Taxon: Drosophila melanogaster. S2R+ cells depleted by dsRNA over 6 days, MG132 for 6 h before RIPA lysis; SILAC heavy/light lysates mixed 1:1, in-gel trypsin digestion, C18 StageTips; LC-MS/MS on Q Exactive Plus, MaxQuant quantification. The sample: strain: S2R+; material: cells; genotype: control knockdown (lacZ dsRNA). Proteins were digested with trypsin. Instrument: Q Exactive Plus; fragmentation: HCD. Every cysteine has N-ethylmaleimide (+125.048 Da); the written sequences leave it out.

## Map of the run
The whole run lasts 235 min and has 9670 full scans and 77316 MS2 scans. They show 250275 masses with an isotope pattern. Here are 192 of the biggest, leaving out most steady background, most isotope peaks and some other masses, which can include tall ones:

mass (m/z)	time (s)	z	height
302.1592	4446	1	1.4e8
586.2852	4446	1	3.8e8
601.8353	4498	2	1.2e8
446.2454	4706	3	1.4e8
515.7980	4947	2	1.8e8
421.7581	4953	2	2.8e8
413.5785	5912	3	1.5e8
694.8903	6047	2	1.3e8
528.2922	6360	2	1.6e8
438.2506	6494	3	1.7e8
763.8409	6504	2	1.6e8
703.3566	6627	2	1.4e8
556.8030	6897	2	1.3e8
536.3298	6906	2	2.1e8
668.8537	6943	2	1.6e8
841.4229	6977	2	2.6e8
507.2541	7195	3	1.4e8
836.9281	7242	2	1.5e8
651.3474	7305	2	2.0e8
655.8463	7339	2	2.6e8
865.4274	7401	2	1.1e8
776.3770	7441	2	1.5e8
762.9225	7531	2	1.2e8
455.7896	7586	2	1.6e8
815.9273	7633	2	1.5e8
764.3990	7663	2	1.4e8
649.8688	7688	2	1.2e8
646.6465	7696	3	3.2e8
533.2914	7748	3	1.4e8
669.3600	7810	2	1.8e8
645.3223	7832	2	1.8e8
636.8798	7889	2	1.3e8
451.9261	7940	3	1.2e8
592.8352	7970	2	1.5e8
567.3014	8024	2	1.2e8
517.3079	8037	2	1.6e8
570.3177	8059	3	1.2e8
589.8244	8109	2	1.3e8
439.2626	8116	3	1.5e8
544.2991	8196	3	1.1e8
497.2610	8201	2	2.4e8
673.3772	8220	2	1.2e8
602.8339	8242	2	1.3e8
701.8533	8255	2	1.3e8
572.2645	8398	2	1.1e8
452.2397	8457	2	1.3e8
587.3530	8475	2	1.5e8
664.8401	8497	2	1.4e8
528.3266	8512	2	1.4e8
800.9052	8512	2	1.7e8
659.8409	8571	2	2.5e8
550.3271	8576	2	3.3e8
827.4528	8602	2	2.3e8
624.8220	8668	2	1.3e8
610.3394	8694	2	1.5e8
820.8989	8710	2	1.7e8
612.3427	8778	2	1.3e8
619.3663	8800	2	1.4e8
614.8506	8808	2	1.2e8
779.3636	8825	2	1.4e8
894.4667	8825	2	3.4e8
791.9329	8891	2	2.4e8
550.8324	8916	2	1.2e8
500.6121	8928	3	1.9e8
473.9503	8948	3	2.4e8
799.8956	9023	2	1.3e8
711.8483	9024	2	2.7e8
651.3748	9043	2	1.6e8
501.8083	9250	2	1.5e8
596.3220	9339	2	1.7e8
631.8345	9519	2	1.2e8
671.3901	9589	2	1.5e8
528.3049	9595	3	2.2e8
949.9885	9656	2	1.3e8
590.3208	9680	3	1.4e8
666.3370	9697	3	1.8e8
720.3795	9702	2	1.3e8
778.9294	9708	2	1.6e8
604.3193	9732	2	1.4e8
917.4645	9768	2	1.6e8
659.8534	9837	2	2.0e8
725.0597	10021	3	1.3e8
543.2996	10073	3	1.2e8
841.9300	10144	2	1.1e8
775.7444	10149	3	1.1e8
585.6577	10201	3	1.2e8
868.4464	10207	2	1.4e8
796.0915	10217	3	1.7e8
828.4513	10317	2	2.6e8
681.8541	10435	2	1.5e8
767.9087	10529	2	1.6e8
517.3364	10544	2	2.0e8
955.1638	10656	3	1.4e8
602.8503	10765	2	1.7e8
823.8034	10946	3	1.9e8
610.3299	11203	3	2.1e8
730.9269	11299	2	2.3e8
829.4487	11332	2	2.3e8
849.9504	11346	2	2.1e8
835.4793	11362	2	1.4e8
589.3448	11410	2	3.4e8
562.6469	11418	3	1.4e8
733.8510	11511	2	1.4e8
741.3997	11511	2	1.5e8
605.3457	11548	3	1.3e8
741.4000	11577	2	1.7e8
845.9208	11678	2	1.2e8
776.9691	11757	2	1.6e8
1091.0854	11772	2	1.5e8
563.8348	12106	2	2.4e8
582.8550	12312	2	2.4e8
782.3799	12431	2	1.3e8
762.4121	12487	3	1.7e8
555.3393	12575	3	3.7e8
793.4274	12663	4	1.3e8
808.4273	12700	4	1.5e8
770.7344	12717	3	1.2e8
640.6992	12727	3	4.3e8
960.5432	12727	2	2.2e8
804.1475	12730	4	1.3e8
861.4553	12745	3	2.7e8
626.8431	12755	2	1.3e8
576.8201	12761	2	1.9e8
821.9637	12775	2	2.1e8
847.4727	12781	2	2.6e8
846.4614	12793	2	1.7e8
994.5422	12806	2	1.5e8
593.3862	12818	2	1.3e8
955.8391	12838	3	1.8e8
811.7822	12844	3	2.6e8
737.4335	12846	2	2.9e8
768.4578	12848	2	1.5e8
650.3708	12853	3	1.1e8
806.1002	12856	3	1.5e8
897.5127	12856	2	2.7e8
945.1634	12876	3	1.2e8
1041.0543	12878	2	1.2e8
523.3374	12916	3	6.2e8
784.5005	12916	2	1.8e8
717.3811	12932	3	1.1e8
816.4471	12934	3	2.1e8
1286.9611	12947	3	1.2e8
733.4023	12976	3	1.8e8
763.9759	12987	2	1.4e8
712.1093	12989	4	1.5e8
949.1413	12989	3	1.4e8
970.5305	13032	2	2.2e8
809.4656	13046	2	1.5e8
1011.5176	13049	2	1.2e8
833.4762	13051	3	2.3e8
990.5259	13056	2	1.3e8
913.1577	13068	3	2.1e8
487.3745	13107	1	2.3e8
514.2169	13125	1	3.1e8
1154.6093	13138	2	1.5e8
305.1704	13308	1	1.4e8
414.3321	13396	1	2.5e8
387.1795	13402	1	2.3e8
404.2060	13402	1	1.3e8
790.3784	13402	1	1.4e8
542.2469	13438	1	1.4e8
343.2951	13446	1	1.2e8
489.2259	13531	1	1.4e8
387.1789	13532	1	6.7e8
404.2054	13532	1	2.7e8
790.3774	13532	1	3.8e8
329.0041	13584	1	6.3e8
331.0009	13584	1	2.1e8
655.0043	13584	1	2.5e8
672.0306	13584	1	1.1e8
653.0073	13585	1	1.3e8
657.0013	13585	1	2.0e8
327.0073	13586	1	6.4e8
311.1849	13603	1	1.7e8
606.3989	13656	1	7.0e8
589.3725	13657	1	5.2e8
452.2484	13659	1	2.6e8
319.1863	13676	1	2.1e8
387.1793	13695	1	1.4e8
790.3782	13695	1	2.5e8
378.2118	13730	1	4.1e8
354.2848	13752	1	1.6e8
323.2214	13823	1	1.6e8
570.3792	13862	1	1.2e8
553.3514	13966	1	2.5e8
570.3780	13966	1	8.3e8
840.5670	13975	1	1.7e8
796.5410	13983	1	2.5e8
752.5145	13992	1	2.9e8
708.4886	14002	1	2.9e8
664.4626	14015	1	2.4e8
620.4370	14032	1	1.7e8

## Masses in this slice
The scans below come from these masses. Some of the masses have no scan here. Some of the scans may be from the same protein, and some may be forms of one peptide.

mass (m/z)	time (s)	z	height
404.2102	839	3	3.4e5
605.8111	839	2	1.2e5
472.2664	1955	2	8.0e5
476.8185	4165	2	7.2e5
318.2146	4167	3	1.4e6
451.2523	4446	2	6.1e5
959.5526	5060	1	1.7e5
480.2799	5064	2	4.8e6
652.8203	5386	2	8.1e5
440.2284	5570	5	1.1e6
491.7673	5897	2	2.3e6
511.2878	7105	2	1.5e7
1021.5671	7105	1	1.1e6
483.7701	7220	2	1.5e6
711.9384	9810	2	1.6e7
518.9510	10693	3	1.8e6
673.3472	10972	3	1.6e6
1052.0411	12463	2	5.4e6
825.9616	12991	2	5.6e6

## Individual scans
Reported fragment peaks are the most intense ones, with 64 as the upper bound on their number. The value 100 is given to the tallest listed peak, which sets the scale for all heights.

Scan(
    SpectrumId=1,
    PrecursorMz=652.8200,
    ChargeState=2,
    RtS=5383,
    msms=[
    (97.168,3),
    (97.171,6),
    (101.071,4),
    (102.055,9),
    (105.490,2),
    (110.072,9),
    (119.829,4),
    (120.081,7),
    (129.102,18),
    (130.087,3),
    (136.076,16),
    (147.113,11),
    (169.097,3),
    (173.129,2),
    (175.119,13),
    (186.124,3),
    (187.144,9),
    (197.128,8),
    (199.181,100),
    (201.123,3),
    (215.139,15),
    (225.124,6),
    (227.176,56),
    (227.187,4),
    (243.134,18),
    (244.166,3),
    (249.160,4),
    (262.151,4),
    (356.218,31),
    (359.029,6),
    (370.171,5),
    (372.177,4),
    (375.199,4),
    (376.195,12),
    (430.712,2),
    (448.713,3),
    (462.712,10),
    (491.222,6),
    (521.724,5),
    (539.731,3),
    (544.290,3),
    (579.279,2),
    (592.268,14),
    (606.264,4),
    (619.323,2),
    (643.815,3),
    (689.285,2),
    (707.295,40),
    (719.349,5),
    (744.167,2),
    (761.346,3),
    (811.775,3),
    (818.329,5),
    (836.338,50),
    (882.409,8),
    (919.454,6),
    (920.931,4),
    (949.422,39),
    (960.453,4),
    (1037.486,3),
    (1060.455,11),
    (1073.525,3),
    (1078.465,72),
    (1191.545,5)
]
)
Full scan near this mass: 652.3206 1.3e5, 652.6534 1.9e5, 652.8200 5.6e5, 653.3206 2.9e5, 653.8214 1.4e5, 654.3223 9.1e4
Identified fragments: {"y1 +R": 175.12, "y2 +S": 262.15, "y3 +N": 376.20, "y4 +D": 491.22, "y5 +T": 592.27, "y6 +D": 707.30, "y7 +E": 836.34, "y8 +L": 949.42, "y9 +E": 1078.47, "y9++": 539.73, "y10 +I": 1191.55, "b2 +LI": 227.18, "b3 +E": 356.22, "y6-H2O": 689.29, "y7-H2O": 818.33, "y9-H2O": 1060.46, "a2": 199.18, "precursor-H2O++": 643.82, "internal IE-CO": 215.14, "internal IE-H2O": 225.12, "internal IE": 243.13, "internal ELE": 372.18, "E immonium": 102.06}
Peptide: LIELEDTDNSR
Reliability: 99%
From: Nipped-B protein (Nipped-B, Q7PLI2)

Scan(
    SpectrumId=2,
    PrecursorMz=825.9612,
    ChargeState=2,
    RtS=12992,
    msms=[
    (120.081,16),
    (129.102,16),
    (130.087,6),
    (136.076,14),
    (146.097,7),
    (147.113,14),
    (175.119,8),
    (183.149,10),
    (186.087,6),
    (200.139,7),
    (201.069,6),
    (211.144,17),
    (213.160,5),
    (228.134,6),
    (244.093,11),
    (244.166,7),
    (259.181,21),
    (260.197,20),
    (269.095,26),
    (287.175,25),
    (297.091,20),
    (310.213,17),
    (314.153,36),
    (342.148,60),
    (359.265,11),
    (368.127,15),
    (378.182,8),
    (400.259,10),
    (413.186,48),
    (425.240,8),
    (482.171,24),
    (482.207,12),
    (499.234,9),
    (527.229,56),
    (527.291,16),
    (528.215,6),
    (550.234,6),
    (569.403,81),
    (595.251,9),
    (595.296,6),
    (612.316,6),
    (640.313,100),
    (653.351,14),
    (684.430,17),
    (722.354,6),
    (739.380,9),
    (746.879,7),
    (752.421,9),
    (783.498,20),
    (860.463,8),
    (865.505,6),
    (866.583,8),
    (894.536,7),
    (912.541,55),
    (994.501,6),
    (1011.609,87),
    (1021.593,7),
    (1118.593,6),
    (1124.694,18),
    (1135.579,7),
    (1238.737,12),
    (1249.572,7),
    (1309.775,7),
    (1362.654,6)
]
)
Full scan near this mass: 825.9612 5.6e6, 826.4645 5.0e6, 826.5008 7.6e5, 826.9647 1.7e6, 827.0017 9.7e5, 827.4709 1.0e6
Identified fragments: {"y1 +K": 147.11, "y2 +L": 260.20, "y3 +V": 359.27, "y5 +PL": 569.40, "y6 +D": 684.43, "y7 +V": 783.50, "y8 +E": 912.54, "y9 +V": 1011.61, "y10 +I": 1124.69, "y11 +N": 1238.74, "y12 +A": 1309.78, "b2 +CL": 342.15, "b3 +A": 413.19, "b4 +N": 527.23, "b5 +I": 640.31, "b6 +V": 739.38, "y1-H2O": 129.10, "y1-NH3": 130.09, "y8-H2O": 894.54, "b6-NH3": 722.35, "a1": 201.07, "a2": 314.15, "a4": 499.23, "a5": 612.32, "internal PL-CO": 183.15, "internal AN": 186.09, "internal NI-CO": 200.14, "internal PL": 211.14, "internal IV": 213.16, "internal NI": 228.13, "internal PLV": 310.21, "internal VDPL": 425.24}
Peptide: CLANIVEVDPLVLK
Reliability: 99%
From: Nipped-B protein (Nipped-B, Q7PLI2)

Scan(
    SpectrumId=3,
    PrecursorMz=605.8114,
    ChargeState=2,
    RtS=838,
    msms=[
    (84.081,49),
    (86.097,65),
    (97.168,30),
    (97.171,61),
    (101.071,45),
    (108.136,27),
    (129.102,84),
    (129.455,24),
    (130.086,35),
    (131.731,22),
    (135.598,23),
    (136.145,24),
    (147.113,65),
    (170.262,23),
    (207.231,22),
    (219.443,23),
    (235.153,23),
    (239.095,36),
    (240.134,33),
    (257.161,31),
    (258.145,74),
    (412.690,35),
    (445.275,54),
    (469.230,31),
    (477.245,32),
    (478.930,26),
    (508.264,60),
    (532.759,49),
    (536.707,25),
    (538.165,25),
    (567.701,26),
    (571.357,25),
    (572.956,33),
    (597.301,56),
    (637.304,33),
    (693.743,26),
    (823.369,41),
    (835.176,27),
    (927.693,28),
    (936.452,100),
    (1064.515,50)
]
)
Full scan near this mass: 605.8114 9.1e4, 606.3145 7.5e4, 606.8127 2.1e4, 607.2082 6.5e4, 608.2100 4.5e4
Identified fragments: {"y1 +K": 147.11, "y4 +GIQ": 445.28, "b4": 508.26, "b5 +E": 637.30, "b7 +EG": 823.37, "b8 +I": 936.45, "b9 +Q": 1064.52, "b9++": 532.76, "y1-H2O": 129.10, "y1-NH3": 130.09, "y2-H2O": 257.16, "y2-NH3": 258.15, "precursor-NH3++": 597.30, "K-NH3 immonium": 84.08, "L/I immonium": 86.10, "Q immonium": 101.07}
Peptide: RVHDEEGIQK
Reliability: 99%
From: Nipped-B protein (Nipped-B, Q7PLI2)

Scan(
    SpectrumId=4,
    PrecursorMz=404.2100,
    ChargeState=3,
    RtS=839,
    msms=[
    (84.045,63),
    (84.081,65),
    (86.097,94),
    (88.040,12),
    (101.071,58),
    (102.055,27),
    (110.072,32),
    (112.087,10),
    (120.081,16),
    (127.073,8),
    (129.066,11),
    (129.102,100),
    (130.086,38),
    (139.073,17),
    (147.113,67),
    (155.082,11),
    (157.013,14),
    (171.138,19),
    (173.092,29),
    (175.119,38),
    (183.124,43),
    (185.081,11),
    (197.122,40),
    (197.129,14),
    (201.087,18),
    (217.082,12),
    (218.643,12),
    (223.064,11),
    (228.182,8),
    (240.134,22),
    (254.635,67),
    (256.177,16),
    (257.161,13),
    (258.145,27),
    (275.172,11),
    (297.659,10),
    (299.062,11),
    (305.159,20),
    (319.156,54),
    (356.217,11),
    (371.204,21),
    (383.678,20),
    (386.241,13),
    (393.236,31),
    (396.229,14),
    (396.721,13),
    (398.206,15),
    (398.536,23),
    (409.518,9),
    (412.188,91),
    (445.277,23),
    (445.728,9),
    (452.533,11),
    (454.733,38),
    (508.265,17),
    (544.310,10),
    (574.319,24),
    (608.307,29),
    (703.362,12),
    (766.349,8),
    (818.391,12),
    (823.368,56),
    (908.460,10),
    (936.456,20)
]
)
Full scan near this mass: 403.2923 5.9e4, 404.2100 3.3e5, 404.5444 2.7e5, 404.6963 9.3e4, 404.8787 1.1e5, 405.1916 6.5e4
The same neutral mass as scan 3, in a different charge state and at about the same time. Recurring here: that scan's b4, b7, b8, y1 and y4.
Identified fragments: {"y1 +K": 147.11, "y2 +Q": 275.17, "y4 +GI": 445.28, "y5 +E": 574.32, "y6 +E": 703.36, "y7 +D": 818.39, "b2 +RV": 256.18, "b3 +H": 393.24, "b3++": 197.12, "b4 +D": 508.27, "b4++": 254.64, "b5++ +E": 319.16, "b6 +E": 766.35, "b6++": 383.68, "b7 +G": 823.37, "b7++": 412.19, "b8 +I": 936.46, "y1-H2O": 129.10, "y1-NH3": 130.09, "y2-H2O": 257.16, "y2-NH3": 258.15, "b2-NH3++": 120.08, "a2": 228.18, "a8": 908.46, "precursor-H2O+++": 398.21, "precursor-NH3+++": 398.54, "E-H2O immonium": 84.05, "K-NH3 immonium": 84.08, "L/I immonium": 86.10, "D immonium": 88.04, "Q immonium": 101.07, "E immonium": 102.06, "H immonium": 110.07, "R-NH3 immonium": 112.09}
Peptide: RVHDEEGIQK
Reliability: 99%
From: Nipped-B protein (Nipped-B, Q7PLI2)

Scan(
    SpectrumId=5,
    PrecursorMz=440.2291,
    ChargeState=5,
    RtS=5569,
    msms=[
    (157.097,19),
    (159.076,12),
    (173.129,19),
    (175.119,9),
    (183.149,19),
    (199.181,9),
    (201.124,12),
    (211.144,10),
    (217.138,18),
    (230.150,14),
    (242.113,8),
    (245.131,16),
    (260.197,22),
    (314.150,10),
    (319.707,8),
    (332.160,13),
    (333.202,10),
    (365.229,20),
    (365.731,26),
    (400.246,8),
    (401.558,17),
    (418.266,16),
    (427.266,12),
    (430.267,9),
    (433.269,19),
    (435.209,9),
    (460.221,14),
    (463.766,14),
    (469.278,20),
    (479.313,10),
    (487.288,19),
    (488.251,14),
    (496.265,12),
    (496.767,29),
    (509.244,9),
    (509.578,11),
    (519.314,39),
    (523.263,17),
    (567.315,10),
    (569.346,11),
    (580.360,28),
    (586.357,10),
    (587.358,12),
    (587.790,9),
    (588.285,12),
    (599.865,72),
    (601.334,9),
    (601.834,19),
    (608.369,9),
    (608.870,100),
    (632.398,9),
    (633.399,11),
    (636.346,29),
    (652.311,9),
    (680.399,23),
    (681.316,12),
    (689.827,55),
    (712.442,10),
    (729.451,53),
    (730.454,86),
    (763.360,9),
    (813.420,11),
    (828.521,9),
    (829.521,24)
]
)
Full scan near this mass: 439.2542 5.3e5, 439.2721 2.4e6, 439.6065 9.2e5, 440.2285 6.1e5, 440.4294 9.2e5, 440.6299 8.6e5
Identified fragments: {"y2 +IK": 260.20, "y7": 813.42, "y12++": 689.83, "y12+++": 460.22, "y13++ +F": 763.36, "y13+++": 509.24, "y10-H2O++": 587.79, "y10-NH3++": 588.29, "y11-H2O++": 652.31, "y12-NH3++": 681.32, "b4-NH3": 469.28, "y13+++ isotope": 509.58}
Peptide: IKPFSVFGEQNHSSNQHIK
Reliability: 60%
Not ruled out: something unlisted 40%
From: Nipped-B protein (Nipped-B, Q7PLI2), if the peptide is right
Likely also present: VGTTKVPLTSALK (3+), giving b2 157.10, y4 418.27, b5 487.29, y5 519.31, b6 586.36, y6 632.40, y7 729.45, y8 828.52

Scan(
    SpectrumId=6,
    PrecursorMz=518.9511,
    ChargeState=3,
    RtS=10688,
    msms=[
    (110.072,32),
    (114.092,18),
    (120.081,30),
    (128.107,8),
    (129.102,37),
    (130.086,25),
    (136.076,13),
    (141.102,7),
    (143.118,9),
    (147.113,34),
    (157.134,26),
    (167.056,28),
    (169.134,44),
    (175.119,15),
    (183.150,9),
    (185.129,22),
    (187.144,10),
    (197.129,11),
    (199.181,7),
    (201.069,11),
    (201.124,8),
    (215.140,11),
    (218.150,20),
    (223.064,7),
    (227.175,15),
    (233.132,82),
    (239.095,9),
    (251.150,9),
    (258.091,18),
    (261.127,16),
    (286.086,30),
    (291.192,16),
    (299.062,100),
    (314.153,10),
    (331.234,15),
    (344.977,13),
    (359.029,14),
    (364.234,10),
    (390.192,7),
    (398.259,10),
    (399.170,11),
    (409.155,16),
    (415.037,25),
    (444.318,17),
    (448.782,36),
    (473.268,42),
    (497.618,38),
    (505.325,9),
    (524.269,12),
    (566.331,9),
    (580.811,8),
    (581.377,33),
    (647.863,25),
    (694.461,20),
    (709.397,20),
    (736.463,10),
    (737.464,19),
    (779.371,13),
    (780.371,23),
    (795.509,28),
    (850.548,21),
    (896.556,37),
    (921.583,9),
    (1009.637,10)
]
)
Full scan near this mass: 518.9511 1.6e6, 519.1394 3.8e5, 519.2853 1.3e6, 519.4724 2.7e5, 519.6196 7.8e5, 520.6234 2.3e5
Identified fragments: {"y1 +K": 147.11, "y2 +A": 218.15, "y3 +L": 331.23, "y4 +L": 444.32, "y5 +H": 581.38, "y5++": 291.19, "y6 +L": 694.46, "y7 +T": 795.51, "y7++": 398.26, "y8 +T": 896.56, "y8++": 448.78, "y9 +I": 1009.64, "y9++": 505.33, "y11++ +GC": 647.86, "b2 +M(+15.99)L": 261.13, "y1-H2O": 129.10, "y1-NH3": 130.09, "y2-NH3": 201.12, "b2-CH4SO": 197.13, "a2": 233.13, "precursor-CH4SO+++": 497.62, "internal LHL": 364.23, "internal LGC": 399.17, "H immonium": 110.07}
Peptide: M(+15.99)LGCITTLHLLAK
Reliability: 99%
From: Nipped-B protein (Nipped-B, Q7PLI2)

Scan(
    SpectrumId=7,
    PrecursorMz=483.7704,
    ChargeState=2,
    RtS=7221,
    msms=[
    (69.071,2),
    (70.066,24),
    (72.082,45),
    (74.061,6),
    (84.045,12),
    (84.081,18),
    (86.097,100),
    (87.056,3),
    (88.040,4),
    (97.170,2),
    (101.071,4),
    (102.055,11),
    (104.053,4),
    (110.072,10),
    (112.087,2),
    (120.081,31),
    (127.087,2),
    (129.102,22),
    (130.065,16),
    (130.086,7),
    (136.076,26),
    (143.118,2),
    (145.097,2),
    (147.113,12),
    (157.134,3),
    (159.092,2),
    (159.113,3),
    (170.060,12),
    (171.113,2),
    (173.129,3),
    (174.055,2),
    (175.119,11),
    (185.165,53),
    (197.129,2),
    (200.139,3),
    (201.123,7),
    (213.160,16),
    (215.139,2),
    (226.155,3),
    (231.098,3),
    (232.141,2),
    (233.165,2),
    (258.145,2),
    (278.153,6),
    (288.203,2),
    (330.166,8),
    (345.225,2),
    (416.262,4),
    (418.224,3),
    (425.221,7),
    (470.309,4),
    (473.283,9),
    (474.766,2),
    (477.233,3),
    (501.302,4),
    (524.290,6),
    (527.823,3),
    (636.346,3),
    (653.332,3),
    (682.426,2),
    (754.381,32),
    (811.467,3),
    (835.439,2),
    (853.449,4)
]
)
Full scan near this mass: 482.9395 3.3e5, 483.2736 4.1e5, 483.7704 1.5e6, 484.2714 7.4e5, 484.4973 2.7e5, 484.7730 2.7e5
Identified fragments: {"y1 +K": 147.11, "y2 +M": 278.15, "y3 +F": 425.22, "y4 +V": 524.29, "y5 +E": 653.33, "y6 +T": 754.38, "y7 +V": 853.45, "b2 +LV": 213.16, "y1-H2O": 129.10, "y1-NH3": 130.09, "y7-H2O": 835.44, "y7-H2O++": 418.22, "a2": 185.17, "precursor-H2O++": 474.77, "internal VT-CO": 173.13, "internal VT": 201.12, "internal TE": 231.10, "internal VTE": 330.17, "internal TEVF": 477.23, "V immonium": 72.08, "T immonium": 74.06, "E-H2O immonium": 84.05, "K-NH3 immonium": 84.08, "L/I immonium": 86.10, "E immonium": 102.06, "M immonium": 104.05, "F immonium": 120.08}
Peptide: LVTEVFMK
Reliability: 99%
From: Nipped-B protein (Nipped-B, Q7PLI2)

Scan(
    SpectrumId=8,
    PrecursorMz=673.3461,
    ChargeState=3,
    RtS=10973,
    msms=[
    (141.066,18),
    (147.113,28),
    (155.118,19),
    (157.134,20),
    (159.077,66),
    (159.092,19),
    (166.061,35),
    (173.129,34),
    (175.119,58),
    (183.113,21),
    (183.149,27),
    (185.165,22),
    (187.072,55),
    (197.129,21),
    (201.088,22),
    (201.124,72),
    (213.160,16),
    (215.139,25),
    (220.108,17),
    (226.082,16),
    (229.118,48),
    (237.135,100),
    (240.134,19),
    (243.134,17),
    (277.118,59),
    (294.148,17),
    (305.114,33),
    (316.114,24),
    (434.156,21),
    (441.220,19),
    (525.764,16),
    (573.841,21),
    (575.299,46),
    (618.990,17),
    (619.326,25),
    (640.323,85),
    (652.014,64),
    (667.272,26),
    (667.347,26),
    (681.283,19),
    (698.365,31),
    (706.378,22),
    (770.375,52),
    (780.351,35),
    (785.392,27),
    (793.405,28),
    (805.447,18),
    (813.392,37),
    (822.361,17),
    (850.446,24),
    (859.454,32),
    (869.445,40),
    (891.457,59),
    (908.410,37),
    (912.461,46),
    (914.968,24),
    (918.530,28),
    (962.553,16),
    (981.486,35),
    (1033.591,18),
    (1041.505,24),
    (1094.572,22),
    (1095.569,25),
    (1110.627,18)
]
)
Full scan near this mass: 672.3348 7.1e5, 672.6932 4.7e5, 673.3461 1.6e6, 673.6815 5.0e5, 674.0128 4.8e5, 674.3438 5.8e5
Identified fragments: {"y1 +K": 147.11, "y2 +M(+15.99)": 294.15, "y3 +F": 441.22, "y6 +TEV": 770.38, "y7 +V": 869.45, "y9 +KL": 1110.63, "y15++": 891.46, "y16+++ +H": 640.32, "b2 +VH": 237.14, "b6": 667.27, "b7 +I": 780.35, "b8 +Q": 908.41, "b10++ +KL": 575.30, "y2-NH3": 277.12, "y6-CH4SO": 706.38, "y7-CH4SO": 805.45, "y8-CH4SO": 918.53, "y15-CH4SO++": 859.45, "precursor-CH4SO+++": 652.01, "precursor-H2O+++": 667.35, "internal EEG": 316.11}
Peptide: VHDEEGIQKLVTEVFM(+15.99)K
Reliability: 99%
From: Nipped-B protein (Nipped-B, Q7PLI2)

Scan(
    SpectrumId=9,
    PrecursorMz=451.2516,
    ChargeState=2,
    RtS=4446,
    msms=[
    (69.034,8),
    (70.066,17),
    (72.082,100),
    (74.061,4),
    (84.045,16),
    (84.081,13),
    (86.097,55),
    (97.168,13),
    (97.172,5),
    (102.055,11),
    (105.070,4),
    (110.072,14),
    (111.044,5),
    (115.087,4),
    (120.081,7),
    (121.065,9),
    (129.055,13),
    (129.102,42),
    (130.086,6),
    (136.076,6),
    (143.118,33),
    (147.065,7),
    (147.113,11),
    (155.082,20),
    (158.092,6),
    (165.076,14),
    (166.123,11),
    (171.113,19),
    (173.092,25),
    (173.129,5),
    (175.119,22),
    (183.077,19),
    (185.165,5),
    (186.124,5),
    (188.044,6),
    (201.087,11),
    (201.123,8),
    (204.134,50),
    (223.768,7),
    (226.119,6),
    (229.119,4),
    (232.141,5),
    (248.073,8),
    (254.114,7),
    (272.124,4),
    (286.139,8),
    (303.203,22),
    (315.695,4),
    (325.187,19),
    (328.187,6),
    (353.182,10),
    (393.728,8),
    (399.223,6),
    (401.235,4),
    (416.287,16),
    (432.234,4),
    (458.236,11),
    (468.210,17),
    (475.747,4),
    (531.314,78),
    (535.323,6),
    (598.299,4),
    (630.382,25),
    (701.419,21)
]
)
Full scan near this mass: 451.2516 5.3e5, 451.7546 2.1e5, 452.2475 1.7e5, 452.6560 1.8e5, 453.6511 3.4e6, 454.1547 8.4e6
Identified fragments: {"y1 +K": 147.11, "y2 +G": 204.13, "y3 +V": 303.20, "y4 +L": 416.29, "y5 +D": 531.31, "y6 +V": 630.38, "y6++": 315.70, "y7 +A": 701.42, "b2 +EA": 201.09, "b3 +A": 272.12, "y1-H2O": 129.10, "y1-NH3": 130.09, "y2-H2O": 186.12, "b2-H2O": 183.08, "b3-H2O": 254.11, "b4-H2O": 353.18, "b5-H2O": 468.21, "a1": 102.06, "a2": 173.09, "internal AV-CO": 143.12, "internal AV": 171.11, "internal DL-CO": 201.12, "internal DL": 229.12, "internal AVD": 286.14, "internal VDL": 328.19, "internal AVDL": 399.22, "V immonium": 72.08, "E-H2O immonium": 84.05, "K-NH3 immonium": 84.08, "L/I immonium": 86.10}
Peptide: EAAVDLVGK
Reliability: 99%
From: Nipped-B protein (Nipped-B, Q7PLI2)

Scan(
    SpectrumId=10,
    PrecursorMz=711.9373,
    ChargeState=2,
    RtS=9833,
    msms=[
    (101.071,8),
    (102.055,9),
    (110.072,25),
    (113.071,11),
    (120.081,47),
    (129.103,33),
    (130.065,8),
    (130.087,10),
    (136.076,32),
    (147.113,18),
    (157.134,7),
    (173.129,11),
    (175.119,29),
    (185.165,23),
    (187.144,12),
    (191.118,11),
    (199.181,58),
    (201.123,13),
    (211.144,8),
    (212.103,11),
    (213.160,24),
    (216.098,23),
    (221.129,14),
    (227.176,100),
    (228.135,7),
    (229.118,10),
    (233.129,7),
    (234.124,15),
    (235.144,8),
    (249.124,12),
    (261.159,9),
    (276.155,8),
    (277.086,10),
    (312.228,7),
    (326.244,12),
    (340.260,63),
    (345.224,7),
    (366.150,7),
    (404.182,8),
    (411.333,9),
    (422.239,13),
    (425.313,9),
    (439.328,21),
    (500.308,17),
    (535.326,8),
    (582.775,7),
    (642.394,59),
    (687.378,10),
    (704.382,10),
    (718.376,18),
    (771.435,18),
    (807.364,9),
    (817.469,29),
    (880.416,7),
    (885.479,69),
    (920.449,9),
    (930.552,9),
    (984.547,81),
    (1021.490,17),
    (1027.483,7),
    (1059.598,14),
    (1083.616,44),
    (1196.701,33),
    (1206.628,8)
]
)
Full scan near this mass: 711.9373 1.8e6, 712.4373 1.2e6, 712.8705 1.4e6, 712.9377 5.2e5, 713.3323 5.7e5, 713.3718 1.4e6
Identified fragments: {"y1 +R": 175.12, "y3 +AV": 345.22, "y6 +PSI": 642.39, "y7 +E": 771.44, "y8 +N": 885.48, "y9 +V": 984.55, "y10 +V": 1083.62, "y11 +L": 1196.70, "b2 +II": 227.18, "b3 +L": 340.26, "b4 +V": 439.33, "a2": 199.18, "a4": 411.33, "internal SI-CO": 173.13, "internal LV-CO": 185.17, "internal SI": 201.12, "internal LV": 213.16, "internal LVV": 312.23, "internal ILV": 326.24, "internal ILVV": 425.31, "E immonium": 102.06}
Peptide: IILVVNEPSIAVR
Reliability: 99%
From: Nipped-B protein (Nipped-B, Q7PLI2)
Likely also present: AFM(+15.99)EILIDTVEK (2+), giving y1 147.11, y2 276.16, b3 366.15, y6 704.38, y7 817.47, y8 930.55, y9 1059.60, y10 1206.63

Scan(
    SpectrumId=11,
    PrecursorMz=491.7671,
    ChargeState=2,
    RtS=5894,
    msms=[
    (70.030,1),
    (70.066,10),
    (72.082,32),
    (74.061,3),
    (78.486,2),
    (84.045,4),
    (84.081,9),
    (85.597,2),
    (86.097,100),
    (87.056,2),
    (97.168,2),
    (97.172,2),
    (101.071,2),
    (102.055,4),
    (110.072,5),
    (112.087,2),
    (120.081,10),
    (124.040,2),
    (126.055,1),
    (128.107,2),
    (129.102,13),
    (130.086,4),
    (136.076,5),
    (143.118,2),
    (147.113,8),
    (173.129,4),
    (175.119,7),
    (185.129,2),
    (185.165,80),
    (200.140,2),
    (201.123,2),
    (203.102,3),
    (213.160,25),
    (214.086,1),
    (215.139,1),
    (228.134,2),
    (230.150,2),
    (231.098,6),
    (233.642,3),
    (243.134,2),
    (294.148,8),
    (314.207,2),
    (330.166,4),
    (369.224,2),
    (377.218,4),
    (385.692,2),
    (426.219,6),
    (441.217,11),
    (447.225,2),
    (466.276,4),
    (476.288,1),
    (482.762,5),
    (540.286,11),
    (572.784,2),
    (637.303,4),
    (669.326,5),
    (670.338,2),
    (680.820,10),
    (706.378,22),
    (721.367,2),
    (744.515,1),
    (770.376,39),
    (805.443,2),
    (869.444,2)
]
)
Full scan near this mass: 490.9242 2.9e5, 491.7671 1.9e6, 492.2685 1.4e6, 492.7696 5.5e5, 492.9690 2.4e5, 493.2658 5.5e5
Against scan 7, this peptide measures about 15.99 Da heavier. The peaks in common include scan 7's b2 and y1. Shifted by that mass: scan 7's y2 to 294.15, y3 to 441.22, y4 to 540.29, y5 to 669.33, y6 to 770.38.
Identified fragments: {"y1 +K": 147.11, "y2 +M(+15.99)": 294.15, "y3 +F": 441.22, "y4 +V": 540.29, "y5 +E": 669.33, "y6 +T": 770.38, "y6++": 385.69, "y7 +V": 869.44, "b2 +LV": 213.16, "b3 +T": 314.21, "y1-H2O": 129.10, "y1-NH3": 130.09, "y2-CH4SO": 230.15, "y3-CH4SO": 377.22, "y4-CH4SO": 476.29, "y6-CH4SO": 706.38, "y7-CH4SO": 805.44, "y7-H2O++": 426.22, "a2": 185.17, "precursor-H2O++": 482.76, "internal VT-CO": 173.13, "internal VT": 201.12, "internal TE-CO": 203.10, "internal TE": 231.10, "internal VTE": 330.17, "V immonium": 72.08, "T immonium": 74.06, "E-H2O immonium": 84.05, "K-NH3 immonium": 84.08, "L/I immonium": 86.10, "E immonium": 102.06, "F immonium": 120.08}
Peptide: LVTEVFM(+15.99)K
Reliability: 99%
From: Nipped-B protein (Nipped-B, Q7PLI2)

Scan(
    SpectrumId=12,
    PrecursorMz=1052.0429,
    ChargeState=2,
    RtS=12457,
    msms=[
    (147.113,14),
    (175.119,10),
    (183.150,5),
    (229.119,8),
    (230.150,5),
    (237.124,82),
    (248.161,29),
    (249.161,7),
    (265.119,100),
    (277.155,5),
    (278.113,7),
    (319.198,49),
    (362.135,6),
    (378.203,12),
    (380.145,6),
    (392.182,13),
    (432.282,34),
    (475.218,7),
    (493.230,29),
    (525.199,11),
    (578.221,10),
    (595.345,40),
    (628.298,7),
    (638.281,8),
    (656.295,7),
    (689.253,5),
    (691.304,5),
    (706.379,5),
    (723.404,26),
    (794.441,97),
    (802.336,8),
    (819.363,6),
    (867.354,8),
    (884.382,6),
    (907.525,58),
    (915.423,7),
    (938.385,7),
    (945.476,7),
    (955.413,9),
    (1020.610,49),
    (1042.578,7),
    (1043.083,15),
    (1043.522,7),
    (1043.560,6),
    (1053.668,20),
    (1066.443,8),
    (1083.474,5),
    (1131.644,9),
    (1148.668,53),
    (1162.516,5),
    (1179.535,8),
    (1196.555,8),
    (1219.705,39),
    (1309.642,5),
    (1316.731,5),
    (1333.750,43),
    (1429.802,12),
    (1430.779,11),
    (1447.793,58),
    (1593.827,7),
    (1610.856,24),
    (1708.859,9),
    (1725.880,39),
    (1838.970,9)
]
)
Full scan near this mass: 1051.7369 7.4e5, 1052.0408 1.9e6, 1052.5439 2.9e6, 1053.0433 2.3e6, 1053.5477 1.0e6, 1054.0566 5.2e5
Identified fragments: {"y1 +K": 147.11, "y2 +T": 248.16, "y3 +A": 319.20, "y4 +L": 432.28, "y5 +Y": 595.35, "y6 +Q": 723.40, "y7 +A": 794.44, "y8 +I": 907.53, "y9 +L": 1020.61, "y10 +Q": 1148.67, "y11 +A": 1219.71, "y12 +N": 1333.75, "y13 +N": 1447.79, "y14 +Y": 1610.86, "y15 +D": 1725.88, "y16 +I": 1838.97, "b2 +TY": 265.12, "b3 +I": 378.20, "b4 +D": 493.23, "b5 +Y": 656.30, "b7 +NN": 884.38, "b8 +A": 955.41, "b9 +Q": 1083.47, "b10 +L": 1196.56, "b11 +I": 1309.64, "y2-H2O": 230.15, "y6-NH3": 706.38, "y10-NH3": 1131.64, "y12-NH3": 1316.73, "y14-NH3": 1593.83, "y15-NH3": 1708.86, "b4-H2O": 475.22, "b5-H2O": 638.28, "b7-NH3": 867.35, "b8-NH3": 938.39, "b9-NH3": 1066.44, "b10-NH3": 1179.54, "a2": 237.12, "a5": 628.30, "precursor-NH3++": 1043.52, "internal ID": 229.12, "internal YI-CO": 249.16, "internal YI": 277.16, "internal YN": 278.11, "internal YID": 392.18}
Peptide: TYIDYNNAQLIAQYLATK
Reliability: 99%
From: Nipped-B protein (Nipped-B, Q7PLI2)

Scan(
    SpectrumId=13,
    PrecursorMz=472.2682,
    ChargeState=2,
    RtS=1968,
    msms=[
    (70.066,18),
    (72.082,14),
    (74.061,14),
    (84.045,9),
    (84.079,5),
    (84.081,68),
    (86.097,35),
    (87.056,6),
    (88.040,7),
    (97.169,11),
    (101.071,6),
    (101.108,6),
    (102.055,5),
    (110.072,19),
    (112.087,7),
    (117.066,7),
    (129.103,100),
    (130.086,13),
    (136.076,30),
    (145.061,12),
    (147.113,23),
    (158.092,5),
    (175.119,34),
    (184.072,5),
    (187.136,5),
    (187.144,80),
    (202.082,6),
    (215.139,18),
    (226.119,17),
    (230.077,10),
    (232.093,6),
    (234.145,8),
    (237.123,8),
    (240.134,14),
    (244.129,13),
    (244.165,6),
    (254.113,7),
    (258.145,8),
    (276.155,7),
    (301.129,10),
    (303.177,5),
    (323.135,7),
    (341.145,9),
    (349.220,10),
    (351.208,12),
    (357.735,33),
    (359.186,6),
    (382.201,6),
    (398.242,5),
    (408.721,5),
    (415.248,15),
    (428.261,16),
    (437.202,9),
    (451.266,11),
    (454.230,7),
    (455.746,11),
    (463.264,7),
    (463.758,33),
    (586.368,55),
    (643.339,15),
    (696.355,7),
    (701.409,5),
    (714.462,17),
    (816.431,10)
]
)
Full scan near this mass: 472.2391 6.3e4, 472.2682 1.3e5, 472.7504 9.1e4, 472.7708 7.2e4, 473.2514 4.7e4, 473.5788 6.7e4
Identified fragments: {"y1 +R": 175.12, "y2 +Q": 303.18, "y5 +IGI": 586.37, "y6 +K": 714.46, "y6++": 357.74, "y7++ +D": 415.25, "b2 +ND": 230.08, "y1-NH3": 158.09, "y6-NH3++": 349.22, "b3-NH3": 341.15, "b4-NH3": 454.23, "a1": 87.06, "a2": 202.08, "precursor-H2O++": 463.26, "precursor-NH3++": 463.76, "Q-NH3 immonium": 84.05, "K-NH3 immonium": 84.08, "L/I immonium": 86.10, "D immonium": 88.04, "Q immonium": 101.07, "K immonium": 101.11, "R-NH3 immonium": 112.09}
Peptide: NDKIGIQR
Reliability: 85%
Not ruled out: something unlisted 15%
From: Nipped-B protein (Nipped-B, Q7PLI2)

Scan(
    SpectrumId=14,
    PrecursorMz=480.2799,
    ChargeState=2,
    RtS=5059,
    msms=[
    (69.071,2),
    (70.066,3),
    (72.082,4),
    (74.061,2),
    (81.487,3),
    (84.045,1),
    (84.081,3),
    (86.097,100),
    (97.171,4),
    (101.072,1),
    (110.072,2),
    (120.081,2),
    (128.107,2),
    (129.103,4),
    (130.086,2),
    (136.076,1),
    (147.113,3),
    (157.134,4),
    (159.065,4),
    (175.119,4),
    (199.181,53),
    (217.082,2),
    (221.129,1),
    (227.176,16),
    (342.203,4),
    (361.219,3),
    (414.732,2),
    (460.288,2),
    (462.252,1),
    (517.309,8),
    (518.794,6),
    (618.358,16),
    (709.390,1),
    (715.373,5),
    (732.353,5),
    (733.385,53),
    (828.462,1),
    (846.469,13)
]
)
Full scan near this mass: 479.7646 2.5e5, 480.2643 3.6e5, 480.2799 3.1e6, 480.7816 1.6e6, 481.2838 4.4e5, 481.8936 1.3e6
Identified fragments: {"y1 +R": 175.12, "y3 +SV": 361.22, "y4 +V": 460.29, "y5 +G": 517.31, "y6 +T": 618.36, "y7 +D": 733.39, "y8 +L": 846.47, "b2 +IL": 227.18, "b3 +D": 342.20, "y7-H2O": 715.37, "y8-H2O": 828.46, "y8-H2O++": 414.73, "a2": 199.18, "internal DT": 217.08, "V immonium": 72.08, "T immonium": 74.06, "L/I immonium": 86.10}
Peptide: ILDTGVSVR
Reliability: 99%
From: Nipped-B protein (Nipped-B, Q7PLI2)

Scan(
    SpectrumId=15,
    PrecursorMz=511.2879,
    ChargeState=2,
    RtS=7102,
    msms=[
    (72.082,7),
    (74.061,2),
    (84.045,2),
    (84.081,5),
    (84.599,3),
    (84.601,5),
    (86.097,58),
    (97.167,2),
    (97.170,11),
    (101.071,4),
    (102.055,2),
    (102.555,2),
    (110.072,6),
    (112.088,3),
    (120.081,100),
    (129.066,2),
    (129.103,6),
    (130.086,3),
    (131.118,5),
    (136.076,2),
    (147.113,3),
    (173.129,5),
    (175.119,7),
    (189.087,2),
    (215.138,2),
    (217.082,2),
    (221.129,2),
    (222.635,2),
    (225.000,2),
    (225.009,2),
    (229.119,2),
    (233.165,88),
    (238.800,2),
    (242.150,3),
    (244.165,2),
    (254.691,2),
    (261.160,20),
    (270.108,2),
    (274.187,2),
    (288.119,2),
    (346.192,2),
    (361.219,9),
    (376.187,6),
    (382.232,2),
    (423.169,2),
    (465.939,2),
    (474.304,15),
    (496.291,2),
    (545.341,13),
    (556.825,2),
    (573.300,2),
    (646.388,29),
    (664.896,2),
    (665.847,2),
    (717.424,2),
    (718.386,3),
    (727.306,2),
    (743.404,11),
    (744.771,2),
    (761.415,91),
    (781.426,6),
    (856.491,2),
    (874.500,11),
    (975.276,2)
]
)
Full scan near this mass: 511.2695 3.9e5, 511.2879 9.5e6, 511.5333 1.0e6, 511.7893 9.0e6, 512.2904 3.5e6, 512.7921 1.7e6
Identified fragments: {"y1 +R": 175.12, "y2 +V": 274.19, "y3 +S": 361.22, "y4 +I": 474.30, "y5 +A": 545.34, "y6 +T": 646.39, "y7 +D": 761.42, "y8 +L": 874.50, "b2 +FL": 261.16, "b3 +D": 376.19, "y7-H2O": 743.40, "y8-H2O": 856.49, "a2": 233.17, "internal DT-CO": 189.09, "internal DT": 217.08, "internal LD": 229.12, "internal DTA-H2O": 270.11, "internal DTA": 288.12, "V immonium": 72.08, "T immonium": 74.06, "L/I immonium": 86.10, "R-NH3 immonium": 112.09, "F immonium": 120.08}
Peptide: FLDTAISVR
Reliability: 99%
From: Nipped-B protein (Nipped-B, Q7PLI2)

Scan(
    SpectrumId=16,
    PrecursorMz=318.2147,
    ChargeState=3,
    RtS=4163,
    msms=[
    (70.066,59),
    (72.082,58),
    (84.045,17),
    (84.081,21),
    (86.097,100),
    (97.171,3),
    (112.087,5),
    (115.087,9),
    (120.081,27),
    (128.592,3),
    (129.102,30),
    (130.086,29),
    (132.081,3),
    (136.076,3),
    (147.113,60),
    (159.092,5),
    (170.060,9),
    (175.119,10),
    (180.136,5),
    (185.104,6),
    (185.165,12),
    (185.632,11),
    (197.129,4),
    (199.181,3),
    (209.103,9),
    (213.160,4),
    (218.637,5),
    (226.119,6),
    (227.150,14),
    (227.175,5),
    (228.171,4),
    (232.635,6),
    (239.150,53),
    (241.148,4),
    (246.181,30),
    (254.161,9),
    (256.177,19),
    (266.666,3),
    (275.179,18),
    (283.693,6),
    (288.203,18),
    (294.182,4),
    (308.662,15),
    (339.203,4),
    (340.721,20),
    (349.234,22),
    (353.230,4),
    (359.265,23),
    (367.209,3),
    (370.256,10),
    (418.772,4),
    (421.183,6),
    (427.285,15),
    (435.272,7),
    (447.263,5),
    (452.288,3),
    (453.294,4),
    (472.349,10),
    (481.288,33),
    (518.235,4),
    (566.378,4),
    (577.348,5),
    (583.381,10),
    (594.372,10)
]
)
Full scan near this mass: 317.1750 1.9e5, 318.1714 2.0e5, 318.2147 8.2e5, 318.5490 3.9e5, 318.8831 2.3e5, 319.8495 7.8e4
Identified fragments: {"y1 +K": 147.11, "y2 +V": 246.18, "y3 +L": 359.27, "y3++": 180.14, "y4 +L": 472.35, "y6++ +PQ": 349.23, "y7++ +R": 427.29, "b2 +VR": 256.18, "b2++": 128.59, "b3 +P": 353.23, "b4 +Q": 481.29, "b4++": 241.15, "b5 +L": 594.37, "y1-H2O": 129.10, "y1-NH3": 130.09, "y2-H2O": 228.17, "y5-NH3": 583.38, "y6-NH3++": 340.72, "y7-NH3++": 418.77, "b2-NH3": 239.15, "b2-NH3++": 120.08, "b4-NH3++": 232.64, "b5-NH3": 577.35, "a4": 453.29, "a5": 566.38, "internal LV-CO": 185.17, "internal LL-CO": 199.18, "internal LV": 213.16, "internal PQ": 226.12, "internal LL": 227.18, "internal RP": 254.16, "internal PQL": 339.20, "internal PQLL": 452.29, "P immonium": 70.07, "V immonium": 72.08, "Q-NH3 immonium": 84.05, "K-NH3 immonium": 84.08, "L/I immonium": 86.10, "R-NH3 immonium": 112.09}
Peptide: VRPQLLVK
Reliability: 99%
From: Nipped-B protein (Nipped-B, Q7PLI2)

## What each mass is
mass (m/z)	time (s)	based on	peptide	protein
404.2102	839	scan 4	RVHDEEGIQK	Nipped-B
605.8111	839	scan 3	RVHDEEGIQK	Nipped-B
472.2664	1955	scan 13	NDKIGIQR	Nipped-B
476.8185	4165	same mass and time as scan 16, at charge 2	VRPQLLVK	Nipped-B
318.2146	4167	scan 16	VRPQLLVK	Nipped-B
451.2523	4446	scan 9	EAAVDLVGK	Nipped-B
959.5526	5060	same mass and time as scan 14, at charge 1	ILDTGVSVR	Nipped-B
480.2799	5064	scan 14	ILDTGVSVR	Nipped-B
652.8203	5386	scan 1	LIELEDTDNSR	Nipped-B
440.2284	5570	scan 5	IKPFSVFGEQNHSSNQHIK (uncertain)	Nipped-B, if the peptide is right
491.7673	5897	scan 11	LVTEVFM(+15.99)K	Nipped-B
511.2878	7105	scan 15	FLDTAISVR	Nipped-B
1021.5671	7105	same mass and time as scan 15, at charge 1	FLDTAISVR	Nipped-B
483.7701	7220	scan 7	LVTEVFMK	Nipped-B
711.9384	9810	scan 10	IILVVNEPSIAVR	Nipped-B
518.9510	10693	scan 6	M(+15.99)LGCITTLHLLAK	Nipped-B
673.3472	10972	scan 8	VHDEEGIQKLVTEVFM(+15.99)K	Nipped-B
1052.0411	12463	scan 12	TYIDYNNAQLIAQYLATK	Nipped-B
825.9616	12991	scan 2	CLANIVEVDPLVLK	Nipped-B

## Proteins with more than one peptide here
- Scans 1, 2, 3, 4, 6, 7, 8, 9, 10, 11, 12, 13, 14, 15 and 16: 13 peptides of Nipped-B protein (Nipped-B, Q7PLI2). These scans cover residues 1103-1120, 1134-1146, 1152-1165, 1177-1194, 1214-1222, 1252-1269, 1278-1285 and 1355-1386 of its 2077 residues. Scan 5 may belong here too.